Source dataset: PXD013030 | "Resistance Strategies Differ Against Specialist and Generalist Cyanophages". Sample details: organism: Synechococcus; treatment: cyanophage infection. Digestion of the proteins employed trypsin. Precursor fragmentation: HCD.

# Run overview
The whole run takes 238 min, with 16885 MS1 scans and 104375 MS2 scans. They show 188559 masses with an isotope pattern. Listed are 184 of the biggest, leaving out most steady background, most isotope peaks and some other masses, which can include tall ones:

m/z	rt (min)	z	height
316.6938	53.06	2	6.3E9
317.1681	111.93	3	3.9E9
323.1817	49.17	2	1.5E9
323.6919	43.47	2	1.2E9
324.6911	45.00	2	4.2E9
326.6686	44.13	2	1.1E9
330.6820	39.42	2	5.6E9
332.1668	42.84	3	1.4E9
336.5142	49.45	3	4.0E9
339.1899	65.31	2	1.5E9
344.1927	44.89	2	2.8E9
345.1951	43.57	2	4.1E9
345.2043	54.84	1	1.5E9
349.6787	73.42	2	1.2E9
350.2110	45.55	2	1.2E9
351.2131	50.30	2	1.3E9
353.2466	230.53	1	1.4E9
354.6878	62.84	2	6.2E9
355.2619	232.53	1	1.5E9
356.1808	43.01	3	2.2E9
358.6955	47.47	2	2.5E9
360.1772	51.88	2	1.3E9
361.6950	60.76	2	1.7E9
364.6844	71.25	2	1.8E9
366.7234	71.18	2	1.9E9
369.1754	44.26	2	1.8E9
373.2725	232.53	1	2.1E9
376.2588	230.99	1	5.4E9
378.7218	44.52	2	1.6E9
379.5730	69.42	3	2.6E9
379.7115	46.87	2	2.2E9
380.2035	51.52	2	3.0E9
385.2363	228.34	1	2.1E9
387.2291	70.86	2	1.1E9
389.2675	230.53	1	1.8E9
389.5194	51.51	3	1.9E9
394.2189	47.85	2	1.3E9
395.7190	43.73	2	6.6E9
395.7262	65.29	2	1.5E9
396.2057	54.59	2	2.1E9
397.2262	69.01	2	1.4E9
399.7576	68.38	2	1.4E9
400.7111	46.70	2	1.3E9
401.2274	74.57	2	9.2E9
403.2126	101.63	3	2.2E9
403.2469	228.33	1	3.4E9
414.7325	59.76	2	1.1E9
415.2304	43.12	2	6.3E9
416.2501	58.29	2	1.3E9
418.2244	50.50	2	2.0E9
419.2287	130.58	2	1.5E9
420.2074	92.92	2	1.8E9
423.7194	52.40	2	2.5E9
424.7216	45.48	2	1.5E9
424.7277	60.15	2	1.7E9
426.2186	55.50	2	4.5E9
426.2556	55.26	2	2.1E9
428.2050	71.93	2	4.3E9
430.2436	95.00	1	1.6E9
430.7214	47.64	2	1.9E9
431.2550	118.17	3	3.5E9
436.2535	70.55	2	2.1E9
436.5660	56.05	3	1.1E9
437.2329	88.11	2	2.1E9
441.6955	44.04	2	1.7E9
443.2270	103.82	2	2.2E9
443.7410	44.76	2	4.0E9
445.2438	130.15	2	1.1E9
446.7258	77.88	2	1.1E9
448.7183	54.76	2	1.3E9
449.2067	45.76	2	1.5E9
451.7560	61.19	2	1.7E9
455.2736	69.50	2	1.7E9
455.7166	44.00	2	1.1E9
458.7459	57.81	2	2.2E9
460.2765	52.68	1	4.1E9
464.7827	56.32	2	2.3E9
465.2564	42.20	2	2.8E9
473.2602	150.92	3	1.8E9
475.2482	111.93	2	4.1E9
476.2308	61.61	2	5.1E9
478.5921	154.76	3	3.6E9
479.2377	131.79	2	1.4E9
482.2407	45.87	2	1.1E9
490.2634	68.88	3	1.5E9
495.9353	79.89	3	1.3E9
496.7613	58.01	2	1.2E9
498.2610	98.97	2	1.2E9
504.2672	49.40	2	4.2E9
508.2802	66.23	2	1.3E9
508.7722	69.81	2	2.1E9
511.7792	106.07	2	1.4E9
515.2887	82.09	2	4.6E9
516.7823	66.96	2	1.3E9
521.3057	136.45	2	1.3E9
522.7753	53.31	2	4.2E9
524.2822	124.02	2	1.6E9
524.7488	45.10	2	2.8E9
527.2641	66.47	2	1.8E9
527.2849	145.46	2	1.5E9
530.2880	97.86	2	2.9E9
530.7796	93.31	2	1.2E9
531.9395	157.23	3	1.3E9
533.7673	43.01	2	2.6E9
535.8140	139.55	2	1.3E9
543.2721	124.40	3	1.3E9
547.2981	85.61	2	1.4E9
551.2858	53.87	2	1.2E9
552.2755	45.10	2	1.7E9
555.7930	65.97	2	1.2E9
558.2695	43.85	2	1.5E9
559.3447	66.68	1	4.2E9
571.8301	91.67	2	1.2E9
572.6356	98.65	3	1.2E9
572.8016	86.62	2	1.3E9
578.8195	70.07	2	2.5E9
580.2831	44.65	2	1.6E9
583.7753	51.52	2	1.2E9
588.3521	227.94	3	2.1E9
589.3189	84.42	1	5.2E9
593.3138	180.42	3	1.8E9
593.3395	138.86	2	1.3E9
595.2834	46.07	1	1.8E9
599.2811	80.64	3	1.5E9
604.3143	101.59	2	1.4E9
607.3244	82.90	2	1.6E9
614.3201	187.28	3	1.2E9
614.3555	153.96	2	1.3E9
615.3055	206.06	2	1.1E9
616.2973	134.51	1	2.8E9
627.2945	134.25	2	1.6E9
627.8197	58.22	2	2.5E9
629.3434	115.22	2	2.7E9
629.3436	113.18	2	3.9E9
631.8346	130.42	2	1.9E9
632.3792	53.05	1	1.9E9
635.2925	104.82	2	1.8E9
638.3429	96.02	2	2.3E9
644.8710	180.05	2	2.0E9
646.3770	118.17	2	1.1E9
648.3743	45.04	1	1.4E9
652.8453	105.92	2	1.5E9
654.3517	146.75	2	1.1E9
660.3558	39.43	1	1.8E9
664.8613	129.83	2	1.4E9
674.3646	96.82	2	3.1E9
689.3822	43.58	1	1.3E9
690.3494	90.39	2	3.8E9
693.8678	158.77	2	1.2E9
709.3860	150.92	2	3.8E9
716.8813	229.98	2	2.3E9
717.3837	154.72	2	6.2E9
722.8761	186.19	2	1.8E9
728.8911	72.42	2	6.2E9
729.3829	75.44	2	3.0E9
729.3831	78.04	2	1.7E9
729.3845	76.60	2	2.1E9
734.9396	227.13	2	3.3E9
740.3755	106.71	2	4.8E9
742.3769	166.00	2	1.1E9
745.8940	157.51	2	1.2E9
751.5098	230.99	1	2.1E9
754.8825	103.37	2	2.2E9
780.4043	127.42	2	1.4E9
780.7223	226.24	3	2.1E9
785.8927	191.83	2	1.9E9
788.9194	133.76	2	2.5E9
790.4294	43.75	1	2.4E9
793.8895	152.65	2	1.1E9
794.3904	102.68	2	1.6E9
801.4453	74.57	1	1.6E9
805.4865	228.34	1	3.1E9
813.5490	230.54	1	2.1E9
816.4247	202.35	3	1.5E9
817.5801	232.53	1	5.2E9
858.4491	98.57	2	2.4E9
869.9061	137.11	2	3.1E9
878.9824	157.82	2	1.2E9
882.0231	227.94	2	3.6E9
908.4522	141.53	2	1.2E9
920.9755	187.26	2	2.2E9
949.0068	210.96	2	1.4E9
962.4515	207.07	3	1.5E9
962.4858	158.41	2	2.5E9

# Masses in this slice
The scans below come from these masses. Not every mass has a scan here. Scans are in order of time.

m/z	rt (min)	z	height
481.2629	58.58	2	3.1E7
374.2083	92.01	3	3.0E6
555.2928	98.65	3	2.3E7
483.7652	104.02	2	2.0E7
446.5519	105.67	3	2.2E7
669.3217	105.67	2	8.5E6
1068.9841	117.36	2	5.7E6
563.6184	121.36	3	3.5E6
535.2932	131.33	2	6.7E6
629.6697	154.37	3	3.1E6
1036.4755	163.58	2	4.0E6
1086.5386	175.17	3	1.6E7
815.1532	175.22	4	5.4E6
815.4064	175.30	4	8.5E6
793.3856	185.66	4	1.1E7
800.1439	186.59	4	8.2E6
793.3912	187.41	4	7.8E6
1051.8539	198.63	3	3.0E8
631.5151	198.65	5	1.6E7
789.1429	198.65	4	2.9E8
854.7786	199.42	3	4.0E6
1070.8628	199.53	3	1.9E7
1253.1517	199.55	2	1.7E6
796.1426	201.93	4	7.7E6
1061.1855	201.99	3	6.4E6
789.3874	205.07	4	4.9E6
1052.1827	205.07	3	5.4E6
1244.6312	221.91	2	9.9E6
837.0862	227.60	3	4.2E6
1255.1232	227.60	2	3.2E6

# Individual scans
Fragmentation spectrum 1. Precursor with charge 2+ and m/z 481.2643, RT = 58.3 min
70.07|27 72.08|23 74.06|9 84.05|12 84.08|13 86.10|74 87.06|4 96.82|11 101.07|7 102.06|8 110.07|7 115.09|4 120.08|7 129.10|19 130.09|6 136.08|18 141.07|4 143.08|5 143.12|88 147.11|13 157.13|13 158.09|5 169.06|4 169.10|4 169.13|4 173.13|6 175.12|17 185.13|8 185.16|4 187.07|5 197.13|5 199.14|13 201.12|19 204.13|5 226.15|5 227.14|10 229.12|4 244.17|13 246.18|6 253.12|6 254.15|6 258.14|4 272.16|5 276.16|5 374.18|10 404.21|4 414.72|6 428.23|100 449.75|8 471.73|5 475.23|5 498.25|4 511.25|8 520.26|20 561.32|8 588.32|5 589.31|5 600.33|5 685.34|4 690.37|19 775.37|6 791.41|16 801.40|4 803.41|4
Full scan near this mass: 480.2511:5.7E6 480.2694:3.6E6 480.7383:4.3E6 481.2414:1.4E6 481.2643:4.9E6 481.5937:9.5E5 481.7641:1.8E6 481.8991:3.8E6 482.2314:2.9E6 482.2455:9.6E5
Annotated peaks: y1 +K = 147.11, y2 +E = 276.16, y5 +ATI = 561.32, y6 +E = 690.37, y7 +T = 791.41, b2 +(cam)-LT = 272.16, y1-H2O = 129.10, y1-NH3 = 130.09, y2-H2O = 258.14, b2-H2O = 254.15, a1 = 143.12, a2 = 244.17, imm(T) = 74.06, imm(E-H2O) = 84.05, imm(K-NH3) = 84.08, imm(L/I) = 86.10, imm(E) = 102.06
Proposed peptide: (cam)-LTEATIEK
Est. probability: 75%
Not ruled out: anything else (confidence 25%)

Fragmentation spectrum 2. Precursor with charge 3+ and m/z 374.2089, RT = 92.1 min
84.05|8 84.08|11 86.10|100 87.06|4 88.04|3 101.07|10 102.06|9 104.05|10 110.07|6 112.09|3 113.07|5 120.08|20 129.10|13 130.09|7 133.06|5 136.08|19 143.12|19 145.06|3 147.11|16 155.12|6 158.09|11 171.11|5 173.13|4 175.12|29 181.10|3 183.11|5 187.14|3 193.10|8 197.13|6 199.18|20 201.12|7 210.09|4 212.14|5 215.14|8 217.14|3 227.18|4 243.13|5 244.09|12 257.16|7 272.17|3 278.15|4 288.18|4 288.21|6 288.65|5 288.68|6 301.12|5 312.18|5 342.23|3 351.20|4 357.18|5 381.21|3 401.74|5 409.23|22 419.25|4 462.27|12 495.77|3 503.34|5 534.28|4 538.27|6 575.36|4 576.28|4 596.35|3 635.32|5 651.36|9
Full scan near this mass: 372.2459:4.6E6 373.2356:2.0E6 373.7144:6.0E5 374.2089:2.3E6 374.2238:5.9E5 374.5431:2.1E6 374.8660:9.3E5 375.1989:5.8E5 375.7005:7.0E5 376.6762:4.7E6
Annotated peaks: y1 +R = 175.12, y2 +H = 312.18, y3 +P = 409.23, y4 +E = 538.27, y5 +L = 651.36, b2 +LL = 227.18, y1-NH3 = 158.09, y6-H2O++ = 381.21, a2 = 199.18, int. LDQ = 357.18, imm(E-H2O) = 84.05, imm(L/I) = 86.10, imm(D) = 88.04, imm(Q) = 101.07, imm(E) = 102.06, imm(H) = 110.07, imm(R-NH3) = 112.09
Proposed peptide: LLDQLEPHR
Est. probability: 99%
Not ruled out: none

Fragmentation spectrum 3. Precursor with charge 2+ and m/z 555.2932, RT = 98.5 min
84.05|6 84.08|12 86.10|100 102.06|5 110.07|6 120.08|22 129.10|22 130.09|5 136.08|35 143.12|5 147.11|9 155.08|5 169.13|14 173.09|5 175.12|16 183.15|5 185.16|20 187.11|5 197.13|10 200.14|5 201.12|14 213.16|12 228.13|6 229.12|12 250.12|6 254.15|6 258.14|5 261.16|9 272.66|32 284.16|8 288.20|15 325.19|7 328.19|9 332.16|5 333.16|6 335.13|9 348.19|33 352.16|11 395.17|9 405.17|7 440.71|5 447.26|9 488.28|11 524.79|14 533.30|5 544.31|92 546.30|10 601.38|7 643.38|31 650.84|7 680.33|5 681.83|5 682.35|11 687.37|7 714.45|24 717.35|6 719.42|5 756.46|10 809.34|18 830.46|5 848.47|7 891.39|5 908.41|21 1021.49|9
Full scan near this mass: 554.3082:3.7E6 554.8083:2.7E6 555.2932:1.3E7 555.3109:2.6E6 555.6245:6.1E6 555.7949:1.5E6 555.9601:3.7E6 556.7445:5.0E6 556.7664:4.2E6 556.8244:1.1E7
Annotated peaks: y1 +K = 147.11, y7 = 719.42, y8 +E = 848.47, y1-H2O = 129.10, y1-NH3 = 130.09, y8-H2O = 830.46, imm(E-H2O) = 84.05, imm(K-NH3) = 84.08, imm(L/I) = 86.10, imm(E) = 102.06, imm(F) = 120.08
Proposed peptide: FNEALSSTLK
Est. probability: 90%
Not ruled out: none
Looks chimeric with: SKNNSYDVIVPVSGGK/3 at m/z 555.29, with y3 = 261.16, y4 = 348.19, y5 = 447.26, y6 = 544.31, y7 = 643.38, y8 = 756.46, b7 = 809.34, b8 = 908.41, b9 = 1021.49

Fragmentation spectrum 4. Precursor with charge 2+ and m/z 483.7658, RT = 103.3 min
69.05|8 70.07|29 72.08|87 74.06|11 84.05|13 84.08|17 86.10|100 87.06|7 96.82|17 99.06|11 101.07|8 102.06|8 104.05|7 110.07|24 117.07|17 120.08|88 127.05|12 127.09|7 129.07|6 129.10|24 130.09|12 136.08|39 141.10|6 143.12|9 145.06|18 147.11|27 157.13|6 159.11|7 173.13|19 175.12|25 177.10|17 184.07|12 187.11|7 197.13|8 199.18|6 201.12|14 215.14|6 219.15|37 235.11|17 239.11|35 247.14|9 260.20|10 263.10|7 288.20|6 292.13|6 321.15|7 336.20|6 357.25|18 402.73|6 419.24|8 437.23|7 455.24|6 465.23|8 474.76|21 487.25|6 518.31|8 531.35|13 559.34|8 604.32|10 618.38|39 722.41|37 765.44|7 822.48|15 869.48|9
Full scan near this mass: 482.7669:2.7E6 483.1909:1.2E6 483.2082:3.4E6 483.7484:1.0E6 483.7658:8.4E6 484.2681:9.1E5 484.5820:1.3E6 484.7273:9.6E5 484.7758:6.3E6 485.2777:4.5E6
Annotated peaks: y1 +K = 147.11, y2 +L = 260.20, y5 +GTL = 531.35, y6 +S = 618.38, y8 +GF = 822.48, b2 +GS = 145.06, y1-H2O = 129.10, y1-NH3 = 130.09, y8-H2O++ = 402.73, b2-H2O = 127.05, b3-H2O = 184.07, a2 = 117.07, precursor-H2O++ = 474.76, int. SGF = 292.13, imm(T) = 74.06, imm(K-NH3) = 84.08, imm(L/I) = 86.10, imm(F) = 120.08
Proposed peptide: GSGFSGTLLK
Est. probability: 99%
Not ruled out: none

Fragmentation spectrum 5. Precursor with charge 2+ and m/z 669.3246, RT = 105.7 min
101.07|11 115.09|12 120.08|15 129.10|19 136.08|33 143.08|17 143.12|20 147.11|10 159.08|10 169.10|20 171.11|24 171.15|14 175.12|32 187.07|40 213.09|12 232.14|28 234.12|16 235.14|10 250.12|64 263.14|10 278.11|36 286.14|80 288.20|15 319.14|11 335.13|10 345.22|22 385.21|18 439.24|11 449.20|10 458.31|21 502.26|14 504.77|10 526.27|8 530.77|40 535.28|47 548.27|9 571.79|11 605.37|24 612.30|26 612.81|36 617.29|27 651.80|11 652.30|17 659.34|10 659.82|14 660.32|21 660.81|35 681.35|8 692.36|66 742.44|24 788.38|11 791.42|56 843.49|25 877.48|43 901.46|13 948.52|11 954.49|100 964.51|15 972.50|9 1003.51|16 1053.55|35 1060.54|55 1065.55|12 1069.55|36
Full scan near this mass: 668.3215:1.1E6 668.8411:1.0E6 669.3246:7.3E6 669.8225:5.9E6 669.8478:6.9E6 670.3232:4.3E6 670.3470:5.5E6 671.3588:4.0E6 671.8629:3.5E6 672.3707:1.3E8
Annotated peaks: y1 +R = 175.12, y2 +G = 232.14, y3 +I = 345.22, y4 +I = 458.31, y6 +HF = 742.44, y7 +T = 843.49, y8 +C(cam) = 1003.51, y8++ = 502.26, y9 +G = 1060.54, y9++ = 530.77, y10++ +Y = 612.30, b2 +NY = 278.11, b3 +G = 335.13, a2 = 250.12, precursor-H2O++ = 660.32, precursor-NH3++ = 660.81, imm(F) = 120.08, imm(Y) = 136.08, y10++ isotope = 612.81
Proposed peptide: NYGC(cam)THFIIGR
Est. probability: 99%
Not ruled out: none

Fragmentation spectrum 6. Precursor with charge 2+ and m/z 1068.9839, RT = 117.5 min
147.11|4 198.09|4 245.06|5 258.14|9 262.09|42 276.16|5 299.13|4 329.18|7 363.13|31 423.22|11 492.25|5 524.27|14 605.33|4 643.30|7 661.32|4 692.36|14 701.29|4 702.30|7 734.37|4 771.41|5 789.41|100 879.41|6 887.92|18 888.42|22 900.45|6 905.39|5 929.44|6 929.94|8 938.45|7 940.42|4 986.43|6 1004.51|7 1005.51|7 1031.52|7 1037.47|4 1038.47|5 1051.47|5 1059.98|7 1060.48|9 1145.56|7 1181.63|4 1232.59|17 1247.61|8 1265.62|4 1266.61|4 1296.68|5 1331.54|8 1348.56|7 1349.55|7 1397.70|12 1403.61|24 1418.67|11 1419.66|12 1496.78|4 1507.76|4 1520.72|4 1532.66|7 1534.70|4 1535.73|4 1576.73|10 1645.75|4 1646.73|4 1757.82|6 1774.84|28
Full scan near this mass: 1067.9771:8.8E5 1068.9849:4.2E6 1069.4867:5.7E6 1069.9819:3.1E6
Annotated peaks: y1 +K = 147.11, y10 = 1038.47, y13 +PHM = 1403.61, y13++ = 702.30, y14 +E = 1532.66, y15 +L = 1645.75, y17++ +AY = 940.42, b3 +SAV = 258.14, b4 +A = 329.18, b5 +Y = 492.25, b6 +L = 605.33, b7 +E = 734.37, precursor-H2O++ = 1059.98, precursor-NH3++ = 1060.48
Proposed peptide: SAVAYLEPHMETAEGESTSK
Est. probability: 90%
Not ruled out: none

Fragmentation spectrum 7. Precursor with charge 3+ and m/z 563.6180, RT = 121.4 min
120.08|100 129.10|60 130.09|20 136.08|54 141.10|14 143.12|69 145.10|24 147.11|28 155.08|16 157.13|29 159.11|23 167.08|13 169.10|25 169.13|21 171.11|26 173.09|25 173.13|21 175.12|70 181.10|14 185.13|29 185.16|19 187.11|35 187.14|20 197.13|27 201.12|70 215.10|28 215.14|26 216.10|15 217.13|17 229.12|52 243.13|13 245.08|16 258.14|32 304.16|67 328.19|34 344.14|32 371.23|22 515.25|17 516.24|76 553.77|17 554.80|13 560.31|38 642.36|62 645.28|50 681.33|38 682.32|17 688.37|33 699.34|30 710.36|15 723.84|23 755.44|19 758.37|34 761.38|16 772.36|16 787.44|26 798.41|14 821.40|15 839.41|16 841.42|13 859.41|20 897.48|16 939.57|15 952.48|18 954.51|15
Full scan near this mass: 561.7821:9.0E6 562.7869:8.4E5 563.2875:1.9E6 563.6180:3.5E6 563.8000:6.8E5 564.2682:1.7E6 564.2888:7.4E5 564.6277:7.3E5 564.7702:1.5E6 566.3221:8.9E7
Annotated peaks: y1 +R = 175.12, y2 +E = 304.16, y4 +PD = 516.24, y5 +E = 645.28, y6 +I = 758.37, y7 +T = 859.41, b2 +VD = 215.10, b3 +E = 344.14, a2 = 187.11
Proposed peptide: VDEVLATTTIEPDER at M+1
Est. probability: 99%
Not ruled out: none

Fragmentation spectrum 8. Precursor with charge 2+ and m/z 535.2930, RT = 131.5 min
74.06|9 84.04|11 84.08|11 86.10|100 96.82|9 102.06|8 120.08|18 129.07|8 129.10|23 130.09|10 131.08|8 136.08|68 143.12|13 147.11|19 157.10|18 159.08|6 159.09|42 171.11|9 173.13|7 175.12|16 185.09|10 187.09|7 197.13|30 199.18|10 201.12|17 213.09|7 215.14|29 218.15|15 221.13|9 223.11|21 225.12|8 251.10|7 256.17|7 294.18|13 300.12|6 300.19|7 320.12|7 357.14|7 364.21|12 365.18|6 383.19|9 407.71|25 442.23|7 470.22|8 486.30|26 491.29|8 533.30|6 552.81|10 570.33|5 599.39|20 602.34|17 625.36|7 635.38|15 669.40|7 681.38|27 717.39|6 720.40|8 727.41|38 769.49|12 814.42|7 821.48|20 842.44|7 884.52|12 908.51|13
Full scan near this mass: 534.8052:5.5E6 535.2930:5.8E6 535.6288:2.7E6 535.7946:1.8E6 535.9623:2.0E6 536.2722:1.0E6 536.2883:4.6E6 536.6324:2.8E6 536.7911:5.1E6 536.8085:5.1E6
Annotated peaks: y1 +R = 175.12, y6 = 727.41, y6++ = 364.21, b2 +VG = 157.10, a2 = 129.10, imm(Q-NH3) = 84.04, imm(L/I) = 86.10, imm(W) = 159.09
Proposed peptide: VGWPDQIVR
Est. probability: 85%
Not ruled out: anything else (confidence 15%)

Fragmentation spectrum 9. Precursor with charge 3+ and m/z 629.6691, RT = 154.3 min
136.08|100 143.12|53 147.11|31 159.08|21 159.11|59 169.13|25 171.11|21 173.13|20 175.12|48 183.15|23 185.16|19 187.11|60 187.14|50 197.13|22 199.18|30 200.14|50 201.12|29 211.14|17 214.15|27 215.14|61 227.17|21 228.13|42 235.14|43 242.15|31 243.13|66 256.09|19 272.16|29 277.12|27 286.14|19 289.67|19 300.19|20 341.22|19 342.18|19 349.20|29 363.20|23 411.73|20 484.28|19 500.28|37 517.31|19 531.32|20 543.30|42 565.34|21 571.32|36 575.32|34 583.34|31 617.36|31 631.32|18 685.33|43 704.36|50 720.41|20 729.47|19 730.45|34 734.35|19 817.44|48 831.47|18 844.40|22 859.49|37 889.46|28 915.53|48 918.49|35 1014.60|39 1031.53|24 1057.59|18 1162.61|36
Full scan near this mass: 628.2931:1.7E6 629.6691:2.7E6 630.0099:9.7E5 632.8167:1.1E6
Annotated peaks: y1 +K = 147.11, y5 = 575.32, y6 +E = 704.36, y7 +L = 817.44, y8 +T = 918.49, y10 +PF = 1162.61, b2 +TG = 159.08, b7++ = 363.20, b8++ +P = 411.73
Proposed peptide: TGKPPFPPFTLETAQQK
Est. probability: 90%
Not ruled out: none

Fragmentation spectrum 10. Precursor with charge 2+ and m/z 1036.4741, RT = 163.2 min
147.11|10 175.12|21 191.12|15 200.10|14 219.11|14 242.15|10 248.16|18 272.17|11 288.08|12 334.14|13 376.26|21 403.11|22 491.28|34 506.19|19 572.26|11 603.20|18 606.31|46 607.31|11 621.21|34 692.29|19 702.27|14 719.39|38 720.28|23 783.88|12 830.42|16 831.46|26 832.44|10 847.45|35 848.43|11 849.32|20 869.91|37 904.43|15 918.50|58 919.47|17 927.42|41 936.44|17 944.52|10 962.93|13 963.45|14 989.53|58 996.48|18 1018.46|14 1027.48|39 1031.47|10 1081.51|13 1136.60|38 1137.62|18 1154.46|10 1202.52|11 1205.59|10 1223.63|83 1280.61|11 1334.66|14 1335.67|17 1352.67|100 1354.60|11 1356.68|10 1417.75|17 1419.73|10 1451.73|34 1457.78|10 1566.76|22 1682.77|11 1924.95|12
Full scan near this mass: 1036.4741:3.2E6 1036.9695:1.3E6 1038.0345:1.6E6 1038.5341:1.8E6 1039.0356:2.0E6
Annotated peaks: y1 +K = 147.11, y2 +T = 248.16, y3 +K = 376.26, y4 +D = 491.28, y5 +D = 606.31, y6 +I = 719.39, y7 +Q = 847.45, y8 +A = 918.50, y9 +A = 989.53, y10 +F = 1136.60, y11 +S = 1223.63, y12 +E = 1352.67, y13 +V = 1451.73, y14 +D = 1566.76, y14++ = 783.88, y16++ +GD = 869.91, y17++ +D = 927.42, y18++ +A = 962.93, b2 +FA = 219.11, b3 +D = 334.14, b5 +GD = 506.19, b6 +D = 621.21, b7 +V = 720.28, b8 +E = 849.32, b11 +SFA = 1154.46, y7-NH3 = 830.42, y12-H2O = 1334.66, y12-NH3 = 1335.67, b6-H2O = 603.20, b7-H2O = 702.27, a2 = 191.12, a7 = 692.29, precursor-H2O++ = 1027.48, int. AQ = 200.10, int. QI = 242.15, int. DGD = 288.08, int. DGDD = 403.11
Proposed peptide: FADGDDVESFAAQIDDKTK
Est. probability: 99%
Not ruled out: none

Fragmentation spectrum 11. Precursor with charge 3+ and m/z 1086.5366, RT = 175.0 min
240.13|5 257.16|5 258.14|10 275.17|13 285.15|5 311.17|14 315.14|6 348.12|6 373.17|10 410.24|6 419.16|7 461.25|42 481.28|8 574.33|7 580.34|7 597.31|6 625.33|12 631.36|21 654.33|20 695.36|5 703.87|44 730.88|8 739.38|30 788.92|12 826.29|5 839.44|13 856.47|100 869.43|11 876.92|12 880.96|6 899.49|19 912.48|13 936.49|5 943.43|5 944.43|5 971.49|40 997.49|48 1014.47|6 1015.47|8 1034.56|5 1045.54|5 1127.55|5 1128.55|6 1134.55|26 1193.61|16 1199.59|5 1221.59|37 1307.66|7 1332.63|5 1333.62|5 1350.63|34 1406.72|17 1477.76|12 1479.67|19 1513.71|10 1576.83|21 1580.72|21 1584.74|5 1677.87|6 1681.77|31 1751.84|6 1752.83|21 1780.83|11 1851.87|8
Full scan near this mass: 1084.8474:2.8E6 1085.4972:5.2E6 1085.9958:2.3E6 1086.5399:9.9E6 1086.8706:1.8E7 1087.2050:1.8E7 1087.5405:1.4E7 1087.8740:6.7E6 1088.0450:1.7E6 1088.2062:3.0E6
Annotated peaks: y2 +QK = 275.17, y3 +W = 461.25, y4 +L = 574.33, y5 +G = 631.36, y7 +PQ = 856.47, y8 +D = 971.49, y9 +Y = 1134.55, y10 +S = 1221.59, y11 +E = 1350.63, y12 +E = 1479.67, y13 +T = 1580.72, y14 +T = 1681.77, y15 +V = 1780.83, y16 +A = 1851.87, b3 +ASV = 258.14, b4 +D = 373.17, b9 = 869.43, b10 +Q = 997.49, b12 +PV = 1193.61, b12++ = 597.31, b13 +N = 1307.66, b13++ = 654.33, b14 +V = 1406.72, b14++ = 703.87, b15 +A = 1477.76, b15++ = 739.38, b16 +V = 1576.83, b16++ = 788.92, b17 +T = 1677.87, b17++ = 839.44, y2-H2O = 257.16, b3-H2O = 240.13, b14-NH3++ = 695.36, b15-NH3++ = 730.88, b18-H2O++ = 880.96, int. NVA = 285.15, int. PVN = 311.17, int. WQ = 315.14, int. PVNV = 410.24, int. PVNVA = 481.28, int. PVNVAV = 580.34, int. PAKAEQ = 625.33
Proposed peptide: ASVDPAKAEQPVNVAVTTEESYDPQGLWQK
Est. probability: 99%
Not ruled out: none

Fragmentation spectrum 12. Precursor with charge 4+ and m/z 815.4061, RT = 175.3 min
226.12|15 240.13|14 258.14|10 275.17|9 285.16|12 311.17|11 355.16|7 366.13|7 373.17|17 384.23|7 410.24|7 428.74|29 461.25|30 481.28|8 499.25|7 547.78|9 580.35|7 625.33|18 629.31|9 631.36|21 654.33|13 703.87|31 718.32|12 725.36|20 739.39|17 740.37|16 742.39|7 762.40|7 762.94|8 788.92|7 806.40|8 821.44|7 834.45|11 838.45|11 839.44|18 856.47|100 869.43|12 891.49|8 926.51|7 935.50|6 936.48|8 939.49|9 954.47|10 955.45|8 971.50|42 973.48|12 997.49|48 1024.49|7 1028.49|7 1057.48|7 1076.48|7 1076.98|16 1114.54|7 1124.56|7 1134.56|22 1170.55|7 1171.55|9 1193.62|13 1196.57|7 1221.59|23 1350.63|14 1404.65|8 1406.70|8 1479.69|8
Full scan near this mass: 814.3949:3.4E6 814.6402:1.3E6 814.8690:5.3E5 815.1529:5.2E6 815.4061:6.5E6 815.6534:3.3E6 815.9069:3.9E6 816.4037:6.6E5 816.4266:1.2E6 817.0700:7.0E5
Annotated peaks: y2 +QK = 275.17, y3 +W = 461.25, y5 +GL = 631.36, y7 +PQ = 856.47, y7++ = 428.74, y8 +D = 971.50, y9 +Y = 1134.56, y10 +S = 1221.59, y11 +E = 1350.63, y12 +E = 1479.69, b3 +ASV = 258.14, b4 +D = 373.17, b9 = 869.43, b10 +Q = 997.49, b10++ = 499.25, b11++ +P = 547.78, b12 +V = 1193.62, b13++ +N = 654.33, b14++ +V = 703.87, b15++ +A = 739.39, b16++ +V = 788.92, b17++ +T = 839.44, y6-NH3 = 742.39, b3-H2O = 240.13, b4-H2O = 355.16, int. QP = 226.12, int. NVA = 285.16, int. PVN = 311.17, int. SYD = 366.13, int. VNVA = 384.23, int. PVNV = 410.24, int. PVNVA = 481.28, int. PAKAEQ = 625.33
Proposed peptide: ASVDPAKAEQPVNVAVTTEESYDPQGLWQK at M+1
Est. probability: 99%
Not ruled out: none

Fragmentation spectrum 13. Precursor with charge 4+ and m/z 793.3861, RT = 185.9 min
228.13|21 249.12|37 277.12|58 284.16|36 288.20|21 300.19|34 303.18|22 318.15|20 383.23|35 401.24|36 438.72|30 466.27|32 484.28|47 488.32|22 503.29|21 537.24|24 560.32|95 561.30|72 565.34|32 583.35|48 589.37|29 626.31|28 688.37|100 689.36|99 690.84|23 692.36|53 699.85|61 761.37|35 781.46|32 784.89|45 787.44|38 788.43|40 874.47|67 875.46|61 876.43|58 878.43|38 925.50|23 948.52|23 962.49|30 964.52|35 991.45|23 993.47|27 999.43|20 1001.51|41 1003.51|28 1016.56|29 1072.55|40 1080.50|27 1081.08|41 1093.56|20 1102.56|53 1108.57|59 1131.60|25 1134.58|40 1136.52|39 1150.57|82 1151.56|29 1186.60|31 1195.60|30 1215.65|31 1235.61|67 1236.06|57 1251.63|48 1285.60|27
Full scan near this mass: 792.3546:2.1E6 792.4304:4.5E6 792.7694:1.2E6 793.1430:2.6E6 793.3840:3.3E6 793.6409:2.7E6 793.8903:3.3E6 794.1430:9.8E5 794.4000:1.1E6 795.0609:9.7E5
Annotated peaks: y2 +QR = 303.18, y4 +SI = 503.29, y5 +G = 560.32, y6 +Q(deam) = 689.36, y7 +V = 788.43, y8 +S = 875.46, y21++ = 1136.52, y24++ +GAA = 1236.06, y25++ +V = 1285.60, b3 +SVI = 300.19, b4 +T = 401.24, y18-NH3++ = 991.45, b4-H2O = 383.23, b5-H2O = 484.28, b6-H2O = 583.35, b21-H2O++ = 1001.51, int. VGA = 228.13
Proposed peptide: SVITTVVGAADSASRFPSASDM(ox)ESVQ(deam)GSIQR
Est. probability: 35%
Not ruled out: anything else (confidence 65%)

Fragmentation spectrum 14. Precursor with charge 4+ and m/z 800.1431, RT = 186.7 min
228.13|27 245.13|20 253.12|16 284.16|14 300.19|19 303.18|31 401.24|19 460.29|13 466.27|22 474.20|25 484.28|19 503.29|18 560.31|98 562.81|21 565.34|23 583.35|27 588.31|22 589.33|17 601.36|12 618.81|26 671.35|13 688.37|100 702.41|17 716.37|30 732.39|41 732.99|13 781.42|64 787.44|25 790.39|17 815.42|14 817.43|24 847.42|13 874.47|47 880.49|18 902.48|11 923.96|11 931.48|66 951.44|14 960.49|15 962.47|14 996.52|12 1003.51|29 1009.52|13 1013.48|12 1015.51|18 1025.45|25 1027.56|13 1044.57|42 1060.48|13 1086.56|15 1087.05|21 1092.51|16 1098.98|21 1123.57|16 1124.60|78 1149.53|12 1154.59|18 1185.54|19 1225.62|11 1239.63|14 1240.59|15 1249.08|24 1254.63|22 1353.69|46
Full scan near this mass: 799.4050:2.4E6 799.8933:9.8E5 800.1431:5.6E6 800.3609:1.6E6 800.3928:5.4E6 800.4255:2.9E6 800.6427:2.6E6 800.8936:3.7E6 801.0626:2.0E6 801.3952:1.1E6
Annotated peaks: y2 +QR = 303.18, y4 +SI = 503.29, y5 +G = 560.31, y6 +Q = 688.37, y7 +V = 787.44, y8 +S = 874.47, y9 +E = 1003.51, y18++ = 1013.48, y20++ +SA = 1092.51, y22++ +AD = 1185.54, b3 +SVI = 300.19, b4 +T = 401.24, b6 +TV = 601.36, y6-NH3 = 671.35, y10-CH4SO = 1086.56, b5-H2O = 484.28, b6-H2O = 583.35, b11-H2O = 996.52, b13-H2O = 1154.59, int. VGA = 228.13
Proposed peptide: SVITTVVGAADSASRFPSAS(fo)DM(ox)ESVQGSIQR
Est. probability: 10%
Not ruled out: SVITTVVGAADSASRFPS(fo)ASDM(ox)ESVQGSIQR (confidence 10%); SVITTVVGAADSAS(fo)RFPSASDM(ox)ESVQGSIQR (confidence 10%); SVITTVVGAADS(fo)ASRFPSASDM(ox)ESVQGSIQR (confidence 5%); anything else (confidence 65%)

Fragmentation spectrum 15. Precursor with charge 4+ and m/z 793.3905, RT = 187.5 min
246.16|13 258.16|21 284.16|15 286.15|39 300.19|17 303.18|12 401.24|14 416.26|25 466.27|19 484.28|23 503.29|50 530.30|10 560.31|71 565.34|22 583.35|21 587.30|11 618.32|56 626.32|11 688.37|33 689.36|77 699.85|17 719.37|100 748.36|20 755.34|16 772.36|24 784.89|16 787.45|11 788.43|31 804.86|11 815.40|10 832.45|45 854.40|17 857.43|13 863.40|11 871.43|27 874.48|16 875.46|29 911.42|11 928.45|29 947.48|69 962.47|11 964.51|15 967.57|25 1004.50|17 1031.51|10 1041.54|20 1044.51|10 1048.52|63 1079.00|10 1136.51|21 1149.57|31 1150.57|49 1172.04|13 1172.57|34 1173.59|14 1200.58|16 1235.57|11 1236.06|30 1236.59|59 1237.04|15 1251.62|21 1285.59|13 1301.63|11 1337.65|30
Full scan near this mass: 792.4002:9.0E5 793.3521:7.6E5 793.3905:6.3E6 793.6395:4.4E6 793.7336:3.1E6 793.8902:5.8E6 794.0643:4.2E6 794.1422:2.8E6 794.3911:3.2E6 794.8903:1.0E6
Annotated peaks: y2 +QR = 303.18, y3 +I = 416.26, y4 +S = 503.29, y5 +G = 560.31, y6 +Q(deam) = 689.36, y7 +V = 788.43, y8 +S = 875.46, y9 +E = 1004.50, y15++ = 804.86, y20++ = 1079.00, y21++ +D = 1136.51, y22++ +A = 1172.04, y24++ +GA = 1236.06, y25++ +V = 1285.59, b3 +SVI = 300.19, b4 +T = 401.24, y2-NH3 = 286.15, b5-H2O = 484.28, b6-H2O = 583.35
Proposed peptide: SVITTVVGAADSASRFPSASDM(ox)ESVQ(deam)GSIQR
Est. probability: 95%
Not ruled out: none

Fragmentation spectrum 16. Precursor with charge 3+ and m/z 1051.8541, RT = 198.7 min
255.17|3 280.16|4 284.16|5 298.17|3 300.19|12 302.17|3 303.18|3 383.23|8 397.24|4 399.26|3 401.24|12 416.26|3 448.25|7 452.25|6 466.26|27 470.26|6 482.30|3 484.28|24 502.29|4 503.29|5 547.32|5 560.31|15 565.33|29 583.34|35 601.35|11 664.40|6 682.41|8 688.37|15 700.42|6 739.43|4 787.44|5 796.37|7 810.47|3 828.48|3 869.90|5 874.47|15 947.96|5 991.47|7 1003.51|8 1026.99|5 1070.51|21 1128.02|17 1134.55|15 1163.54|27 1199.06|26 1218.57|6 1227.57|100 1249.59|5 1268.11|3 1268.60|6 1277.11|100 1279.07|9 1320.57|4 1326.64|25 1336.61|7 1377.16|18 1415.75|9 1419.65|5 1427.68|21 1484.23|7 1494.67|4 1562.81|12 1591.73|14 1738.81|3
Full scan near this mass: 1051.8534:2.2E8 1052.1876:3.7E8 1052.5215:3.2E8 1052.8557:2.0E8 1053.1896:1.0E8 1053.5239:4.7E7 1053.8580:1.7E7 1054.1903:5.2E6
Against scan 15, this peptide measures about 16.99 Da lighter. Shared peaks include that scan's b3, b4, y2, y3, y4 and y5. Moved by the same mass, divided by the ion's charge: scan 15's y15++ to 796.37, y20++ to 1070.51, y21++ to 1128.02, y22++ to 1163.54, y24++ to 1227.57.
Annotated peaks: y2 +QR = 303.18, y3 +I = 416.26, y4 +S = 503.29, y5 +G = 560.31, y6 +Q = 688.37, y7 +V = 787.44, y8 +S = 874.47, y9 +E = 1003.51, y10 +M = 1134.55, y11 +D = 1249.59, y12 +S = 1336.61, y14 +SA = 1494.67, y15 +P = 1591.73, y15++ = 796.37, y16 +F = 1738.81, y16++ = 869.90, y17++ +R = 947.96, y18++ +S = 991.47, y19++ +A = 1026.99, y20++ +S = 1070.51, y21++ +D = 1128.02, y22++ +A = 1163.54, y23++ +A = 1199.06, y24++ +G = 1227.57, y25++ +V = 1277.11, y26++ +V = 1326.64, y27++ +T = 1377.16, y28++ +T = 1427.68, y29++ +I = 1484.23, b3 +SVI = 300.19, b4 +T = 401.24, b5 +T = 502.29, b6 +V = 601.35, b7 +V = 700.42, b9 +GA = 828.48, b15 = 1415.75, b16 +F = 1562.81, y24-H2O++ = 1218.57, y25-H2O++ = 1268.11, y25-NH3++ = 1268.60, b4-H2O = 383.23, b5-H2O = 484.28, b6-H2O = 583.34, b7-H2O = 682.41, b8-H2O = 739.43, b9-H2O = 810.47, int. TTV-H2O = 284.16, int. TTV = 302.17
Proposed peptide: SVITTVVGAADSASRFPSASDMESVQGSIQR
Est. probability: 99%
Not ruled out: none

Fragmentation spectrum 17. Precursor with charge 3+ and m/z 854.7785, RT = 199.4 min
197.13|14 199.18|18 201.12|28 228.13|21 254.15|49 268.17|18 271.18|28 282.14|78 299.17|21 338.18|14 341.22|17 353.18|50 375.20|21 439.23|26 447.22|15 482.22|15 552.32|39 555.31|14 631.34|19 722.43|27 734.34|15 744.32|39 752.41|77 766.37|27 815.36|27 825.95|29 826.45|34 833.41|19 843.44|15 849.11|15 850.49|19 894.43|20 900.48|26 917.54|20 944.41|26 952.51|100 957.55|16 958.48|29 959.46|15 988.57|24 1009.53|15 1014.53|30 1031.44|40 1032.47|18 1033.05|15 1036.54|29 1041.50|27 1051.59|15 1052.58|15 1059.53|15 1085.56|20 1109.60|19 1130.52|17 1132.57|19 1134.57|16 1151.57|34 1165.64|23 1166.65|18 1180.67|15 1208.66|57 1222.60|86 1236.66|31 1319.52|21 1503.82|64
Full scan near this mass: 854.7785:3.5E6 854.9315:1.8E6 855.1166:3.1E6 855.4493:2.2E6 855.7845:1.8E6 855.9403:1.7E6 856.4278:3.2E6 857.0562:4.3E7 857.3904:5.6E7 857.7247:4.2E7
Annotated peaks: none made
Proposed peptide: unassigned

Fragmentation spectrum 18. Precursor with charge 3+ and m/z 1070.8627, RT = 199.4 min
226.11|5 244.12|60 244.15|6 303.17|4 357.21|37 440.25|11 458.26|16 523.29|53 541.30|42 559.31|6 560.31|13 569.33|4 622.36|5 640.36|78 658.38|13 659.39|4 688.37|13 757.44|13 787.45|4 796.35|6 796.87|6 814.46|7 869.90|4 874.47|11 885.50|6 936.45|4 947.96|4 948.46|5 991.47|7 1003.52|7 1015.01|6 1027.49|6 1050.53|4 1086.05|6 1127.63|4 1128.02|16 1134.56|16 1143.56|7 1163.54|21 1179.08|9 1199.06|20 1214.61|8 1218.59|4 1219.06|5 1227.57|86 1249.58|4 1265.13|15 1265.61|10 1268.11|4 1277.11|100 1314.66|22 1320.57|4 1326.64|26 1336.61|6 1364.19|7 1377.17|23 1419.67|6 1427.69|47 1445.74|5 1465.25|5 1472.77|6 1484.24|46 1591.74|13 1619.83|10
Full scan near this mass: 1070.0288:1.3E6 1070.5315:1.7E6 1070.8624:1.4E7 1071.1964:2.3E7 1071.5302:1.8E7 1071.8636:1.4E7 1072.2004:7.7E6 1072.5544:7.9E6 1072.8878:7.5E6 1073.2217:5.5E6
Relative to scan 16, the neutral mass is about 57.03 Da heavier. The peaks in common include scan 16's y22++, y23++, y24++, y25++, y26++, y27++, y28++ and y29++. Shifted by that mass: that scan's b3 to 357.21, b4 to 458.26, b5 to 559.31, b6 to 658.38, b7 to 757.44.
Annotated peaks: y5 = 560.31, y6 +Q = 688.37, y7 +V = 787.45, y8 +S = 874.47, y9 +E = 1003.52, y10 +M = 1134.56, y11 +D = 1249.58, y12 +S = 1336.61, y15 +PSA = 1591.74, y16++ +F = 869.90, y17++ +R = 947.96, y18++ +S = 991.47, y21++ +DSA = 1128.02, y22++ +A = 1163.54, y23++ +A = 1199.06, y24++ +G = 1227.57, y25++ +V = 1277.11, y26++ +V = 1326.64, y27++ +T = 1377.17, y28++ +T = 1427.69, y29++ +I = 1484.24, b3 +(cam)-SVI = 357.21, b4 +T = 458.26, b5 +T = 559.31, b6 +V = 658.38, b7 +V = 757.44, b8 +G = 814.46, b9 +A = 885.50, b15 = 1472.77, b16 +F = 1619.83, y24-NH3++ = 1219.06, y25-H2O++ = 1268.11, b4-H2O = 440.25, b5-H2O = 541.30, b6-H2O = 640.36, y17++ isotope = 948.46
Proposed peptide: (cam)-SVITTVVGAADSASRFPSASDMESVQGSIQR
Est. probability: 75%
Not ruled out: anything else (confidence 25%)

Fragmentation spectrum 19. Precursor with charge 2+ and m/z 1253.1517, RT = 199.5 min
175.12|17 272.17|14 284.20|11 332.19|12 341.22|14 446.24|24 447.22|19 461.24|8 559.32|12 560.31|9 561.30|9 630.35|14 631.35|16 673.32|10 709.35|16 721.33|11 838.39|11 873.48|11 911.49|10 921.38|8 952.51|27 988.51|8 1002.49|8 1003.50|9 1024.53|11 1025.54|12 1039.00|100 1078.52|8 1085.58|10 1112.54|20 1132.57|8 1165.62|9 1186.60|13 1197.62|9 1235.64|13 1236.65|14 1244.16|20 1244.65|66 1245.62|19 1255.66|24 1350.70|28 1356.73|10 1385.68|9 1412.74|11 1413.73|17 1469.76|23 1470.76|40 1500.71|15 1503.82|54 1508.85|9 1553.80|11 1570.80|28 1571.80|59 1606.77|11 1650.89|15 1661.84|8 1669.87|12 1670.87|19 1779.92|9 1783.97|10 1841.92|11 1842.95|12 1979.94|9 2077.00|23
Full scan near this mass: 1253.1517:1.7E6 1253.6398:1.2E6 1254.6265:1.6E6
Annotated peaks: y8 = 952.51, y10 +NV = 1165.62, y14 = 1503.82, y15 +F = 1650.89, y16 +E = 1779.92, y21++ = 1132.57, b9 = 1002.49, b15 = 1553.80, b7-NH3 = 709.35, b8-NH3 = 838.39, precursor-NH3++ = 1244.65, b9 isotope = 1003.50
Proposed peptide: QLAEGNLEFPGLANVPTHLELDK
Est. probability: 90%
Not ruled out: none

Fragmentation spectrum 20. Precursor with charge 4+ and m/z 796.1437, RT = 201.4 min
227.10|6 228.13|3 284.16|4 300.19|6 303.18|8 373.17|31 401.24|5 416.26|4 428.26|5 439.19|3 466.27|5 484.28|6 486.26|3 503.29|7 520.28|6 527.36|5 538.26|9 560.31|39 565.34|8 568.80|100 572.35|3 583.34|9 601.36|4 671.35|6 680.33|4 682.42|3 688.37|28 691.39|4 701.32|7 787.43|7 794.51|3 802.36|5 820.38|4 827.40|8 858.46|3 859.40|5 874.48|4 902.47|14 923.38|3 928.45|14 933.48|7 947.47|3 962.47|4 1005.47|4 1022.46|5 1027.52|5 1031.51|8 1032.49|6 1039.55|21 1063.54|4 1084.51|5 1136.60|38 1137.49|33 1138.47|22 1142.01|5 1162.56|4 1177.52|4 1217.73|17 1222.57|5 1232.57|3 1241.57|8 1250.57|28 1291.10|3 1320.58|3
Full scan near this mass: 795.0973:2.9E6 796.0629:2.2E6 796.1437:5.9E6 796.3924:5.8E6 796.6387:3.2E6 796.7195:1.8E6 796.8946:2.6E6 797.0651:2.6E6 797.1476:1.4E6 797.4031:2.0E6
Compared with scan 16, the neutral mass is about 28.01 Da heavier. Recurring here: that scan's b4, b6, y2, y3, y4, y5, y6 and y7. Shifted by that mass, divided by the ion's charge: scan 16's y8 to 902.47, y9 to 1031.51, y10 to 1162.56, y18++ to 1005.47, y20++ to 1084.51.
Annotated peaks: y2 +QR = 303.18, y3 +I = 416.26, y4 +S = 503.29, y5 +G = 560.31, y6 +Q = 688.37, y7 +V = 787.43, y8 +S(fo) = 902.47, y9 +E = 1031.51, y10 +M = 1162.56, y18++ = 1005.47, y20++ +SA = 1084.51, y21++ +D = 1142.01, y24++ +GAA = 1241.57, y25++ +V = 1291.10, b3 +SVI = 300.19, b4 +T = 401.24, b6 +TV = 601.36, y6-NH3 = 671.35, y24-H2O++ = 1232.57, b5-H2O = 484.28, b6-H2O = 583.34, b7-H2O = 682.42, int. VGA = 228.13
Proposed peptide: SVITTVVGAADSASRFPSASDMES(fo)VQGSIQR
Est. probability: 90%
Not ruled out: none

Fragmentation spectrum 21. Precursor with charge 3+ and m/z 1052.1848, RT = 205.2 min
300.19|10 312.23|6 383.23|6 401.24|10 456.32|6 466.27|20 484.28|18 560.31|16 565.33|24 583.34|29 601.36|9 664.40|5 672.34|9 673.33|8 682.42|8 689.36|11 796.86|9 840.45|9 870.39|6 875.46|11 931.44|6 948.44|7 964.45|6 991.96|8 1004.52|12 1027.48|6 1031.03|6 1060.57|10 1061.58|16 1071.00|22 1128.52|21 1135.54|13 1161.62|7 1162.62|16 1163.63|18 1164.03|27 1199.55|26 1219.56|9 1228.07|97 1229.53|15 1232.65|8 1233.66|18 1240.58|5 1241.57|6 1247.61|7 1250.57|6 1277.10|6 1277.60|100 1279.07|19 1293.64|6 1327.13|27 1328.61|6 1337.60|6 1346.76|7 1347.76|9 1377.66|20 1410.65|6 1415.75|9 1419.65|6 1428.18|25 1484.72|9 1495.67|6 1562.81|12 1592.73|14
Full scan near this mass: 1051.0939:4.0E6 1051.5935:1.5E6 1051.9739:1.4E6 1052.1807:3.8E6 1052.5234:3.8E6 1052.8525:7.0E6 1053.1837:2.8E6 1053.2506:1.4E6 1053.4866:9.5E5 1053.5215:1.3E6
Relative to scan 16, the neutral mass is about 0.99 Da heavier. Shared peaks include that scan's b3, b4, b6, b15, b16 and y5. Moved by the same mass: scan 16's y6 to 689.36, y8 to 875.46, y10 to 1135.54, y11 to 1250.57, y12 to 1337.60.
Annotated peaks: y5 = 560.31, y6 +Q(deam) = 689.36, y8 +SV = 875.46, y10 +ME = 1135.54, y11 +D = 1250.57, y12 +S = 1337.60, y14 +SA = 1495.67, y15 +P = 1592.73, y15++ = 796.86, y16++ +F = 870.39, y17++ +R = 948.44, y18++ +S = 991.96, y19++ +A = 1027.48, y20++ +S = 1071.00, y21++ +D = 1128.52, y22++ +A = 1164.03, y23++ +A = 1199.55, y24++ +G = 1228.07, y25++ +V = 1277.60, y26++ +V = 1327.13, y27++ +T = 1377.66, y28++ +T = 1428.18, y29++ +I = 1484.72, b3 +SVI = 300.19, b4 +T = 401.24, b6 +TV = 601.36, b15 = 1415.75, b16 +F = 1562.81, y24-NH3++ = 1219.56, y28-NH3++ = 1419.65, b4-H2O = 383.23, b5-H2O = 484.28, b6-H2O = 583.34, b7-H2O = 682.42
Proposed peptide: SVITTVVGAADSASRFPSASDMESVQ(deam)GSIQR
Est. probability: 90%
Not ruled out: SVITTVVGAADSASRFPSASDMESVQGSIQ(deam)R (confidence 5%)

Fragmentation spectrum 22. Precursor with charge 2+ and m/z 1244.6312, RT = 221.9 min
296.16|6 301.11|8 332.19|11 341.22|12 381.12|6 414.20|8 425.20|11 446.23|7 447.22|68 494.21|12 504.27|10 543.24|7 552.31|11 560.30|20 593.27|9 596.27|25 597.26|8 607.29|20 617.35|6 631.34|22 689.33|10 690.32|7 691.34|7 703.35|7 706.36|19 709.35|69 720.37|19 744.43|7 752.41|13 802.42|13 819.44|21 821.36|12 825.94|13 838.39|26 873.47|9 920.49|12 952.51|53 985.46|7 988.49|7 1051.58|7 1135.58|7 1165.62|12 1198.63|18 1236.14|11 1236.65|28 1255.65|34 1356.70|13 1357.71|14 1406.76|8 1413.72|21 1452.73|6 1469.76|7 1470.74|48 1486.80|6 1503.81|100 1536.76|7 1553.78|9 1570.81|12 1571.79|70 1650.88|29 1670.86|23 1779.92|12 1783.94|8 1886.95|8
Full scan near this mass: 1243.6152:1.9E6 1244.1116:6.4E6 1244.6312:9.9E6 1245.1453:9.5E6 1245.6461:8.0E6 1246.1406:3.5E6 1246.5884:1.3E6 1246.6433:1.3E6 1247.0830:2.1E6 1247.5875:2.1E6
Against scan 19, the neutral mass is about 17.04 Da lighter. Recurring here: scan 19's y8, y10, y14, y15 and y16. Moved by the same mass: that scan's b9 to 985.46, b15 to 1536.76.
Annotated peaks: y5 = 617.35, y8 +PTH = 952.51, y9 +V = 1051.58, y10 +N = 1165.62, y11 +A = 1236.65, y13 +GL = 1406.76, y14 +P = 1503.81, y14++ = 752.41, y15 +F = 1650.88, y15++ = 825.94, y16 +E = 1779.92, b3 +(pyro)-QLA = 296.16, b4 +E = 425.20, b6 +GN = 596.27, b7 +L = 709.35, b8 +E = 838.39, b9 +F = 985.46, b15 = 1536.76, y14-NH3 = 1486.80, b7-H2O = 691.34, b8-NH3 = 821.36, int. EGN = 301.11, int. EGNL = 414.20, int. PGLANV = 552.31
Proposed peptide: (pyro)-QLAEGNLEFPGLANVPTHLELDK
Est. probability: 90%
Not ruled out: none

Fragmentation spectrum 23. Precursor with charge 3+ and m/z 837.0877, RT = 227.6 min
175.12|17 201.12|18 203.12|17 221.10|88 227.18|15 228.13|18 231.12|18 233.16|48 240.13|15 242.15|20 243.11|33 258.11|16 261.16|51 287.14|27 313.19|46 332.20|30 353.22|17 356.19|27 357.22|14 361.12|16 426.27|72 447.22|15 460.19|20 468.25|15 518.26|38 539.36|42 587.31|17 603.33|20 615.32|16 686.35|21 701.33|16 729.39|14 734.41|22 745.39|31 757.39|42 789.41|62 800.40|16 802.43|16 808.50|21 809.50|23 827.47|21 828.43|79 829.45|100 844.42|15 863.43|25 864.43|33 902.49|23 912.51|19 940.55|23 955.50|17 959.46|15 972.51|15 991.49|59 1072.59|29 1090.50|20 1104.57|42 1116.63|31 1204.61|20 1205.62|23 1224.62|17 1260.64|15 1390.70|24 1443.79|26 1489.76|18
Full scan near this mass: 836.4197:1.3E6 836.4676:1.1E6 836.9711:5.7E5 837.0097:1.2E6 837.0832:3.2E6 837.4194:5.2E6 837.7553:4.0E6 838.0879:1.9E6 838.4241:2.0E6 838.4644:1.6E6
Annotated peaks: y2 +MA = 221.10, b2 +FL = 261.16, b3 +A = 332.20, b5 +AD = 518.26, b6 +P = 615.32, b7 +A = 686.35, b8 +A = 757.39, b9 +A = 828.43, b10 +Y = 991.49, b11 +I = 1104.57, b12 +T = 1205.62, b14 +GQ = 1390.70, b15 +V = 1489.76, a2 = 233.16, a8 = 729.39, int. PAA = 240.13, int. AAD = 258.11, int. TGQ = 287.14, int. DGGM = 361.12
Proposed peptide: FLAADPAAAYITGQVLQVDGGMVMA
Est. probability: 99%
Not ruled out: none

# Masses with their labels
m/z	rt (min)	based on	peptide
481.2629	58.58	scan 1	(cam)-LTEATIEK (uncertain)
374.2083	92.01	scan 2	LLDQLEPHR
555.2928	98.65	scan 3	FNEALSSTLK
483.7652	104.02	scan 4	GSGFSGTLLK
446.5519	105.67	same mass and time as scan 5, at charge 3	NYGC(cam)THFIIGR
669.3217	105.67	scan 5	NYGC(cam)THFIIGR
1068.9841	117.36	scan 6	SAVAYLEPHMETAEGESTSK
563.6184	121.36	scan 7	VDEVLATTTIEPDER at M+1
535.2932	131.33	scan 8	VGWPDQIVR
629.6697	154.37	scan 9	TGKPPFPPFTLETAQQK
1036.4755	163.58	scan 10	FADGDDVESFAAQIDDKTK
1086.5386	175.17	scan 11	ASVDPAKAEQPVNVAVTTEESYDPQGLWQK
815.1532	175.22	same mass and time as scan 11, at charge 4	ASVDPAKAEQPVNVAVTTEESYDPQGLWQK
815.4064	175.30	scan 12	ASVDPAKAEQPVNVAVTTEESYDPQGLWQK at M+1
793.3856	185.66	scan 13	SVITTVVGAADSASRFPSASDM(ox)ESVQ(deam)GSIQR (only a guess)
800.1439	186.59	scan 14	SVITTVVGAADSASRFPSAS(fo)DM(ox)ESVQGSIQR (only a guess)
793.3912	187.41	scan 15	SVITTVVGAADSASRFPSASDM(ox)ESVQ(deam)GSIQR
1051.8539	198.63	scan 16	SVITTVVGAADSASRFPSASDMESVQGSIQR
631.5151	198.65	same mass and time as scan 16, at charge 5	SVITTVVGAADSASRFPSASDMESVQGSIQR
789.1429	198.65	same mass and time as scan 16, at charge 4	SVITTVVGAADSASRFPSASDMESVQGSIQR
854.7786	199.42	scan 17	unlabelled
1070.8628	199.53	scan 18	(cam)-SVITTVVGAADSASRFPSASDMESVQGSIQR (uncertain)
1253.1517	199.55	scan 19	QLAEGNLEFPGLANVPTHLELDK
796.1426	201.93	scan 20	SVITTVVGAADSASRFPSASDMES(fo)VQGSIQR
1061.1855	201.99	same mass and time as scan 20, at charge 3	SVITTVVGAADSASRFPSASDMES(fo)VQGSIQR
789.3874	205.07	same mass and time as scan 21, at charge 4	SVITTVVGAADSASRFPSASDMESVQ(deam)GSIQR (site uncertain)
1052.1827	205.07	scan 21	SVITTVVGAADSASRFPSASDMESVQ(deam)GSIQR (site uncertain)
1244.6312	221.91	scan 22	(pyro)-QLAEGNLEFPGLANVPTHLELDK
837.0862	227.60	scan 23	FLAADPAAAYITGQVLQVDGGMVMA
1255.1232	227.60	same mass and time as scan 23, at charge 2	FLAADPAAAYITGQVLQVDGGMVMA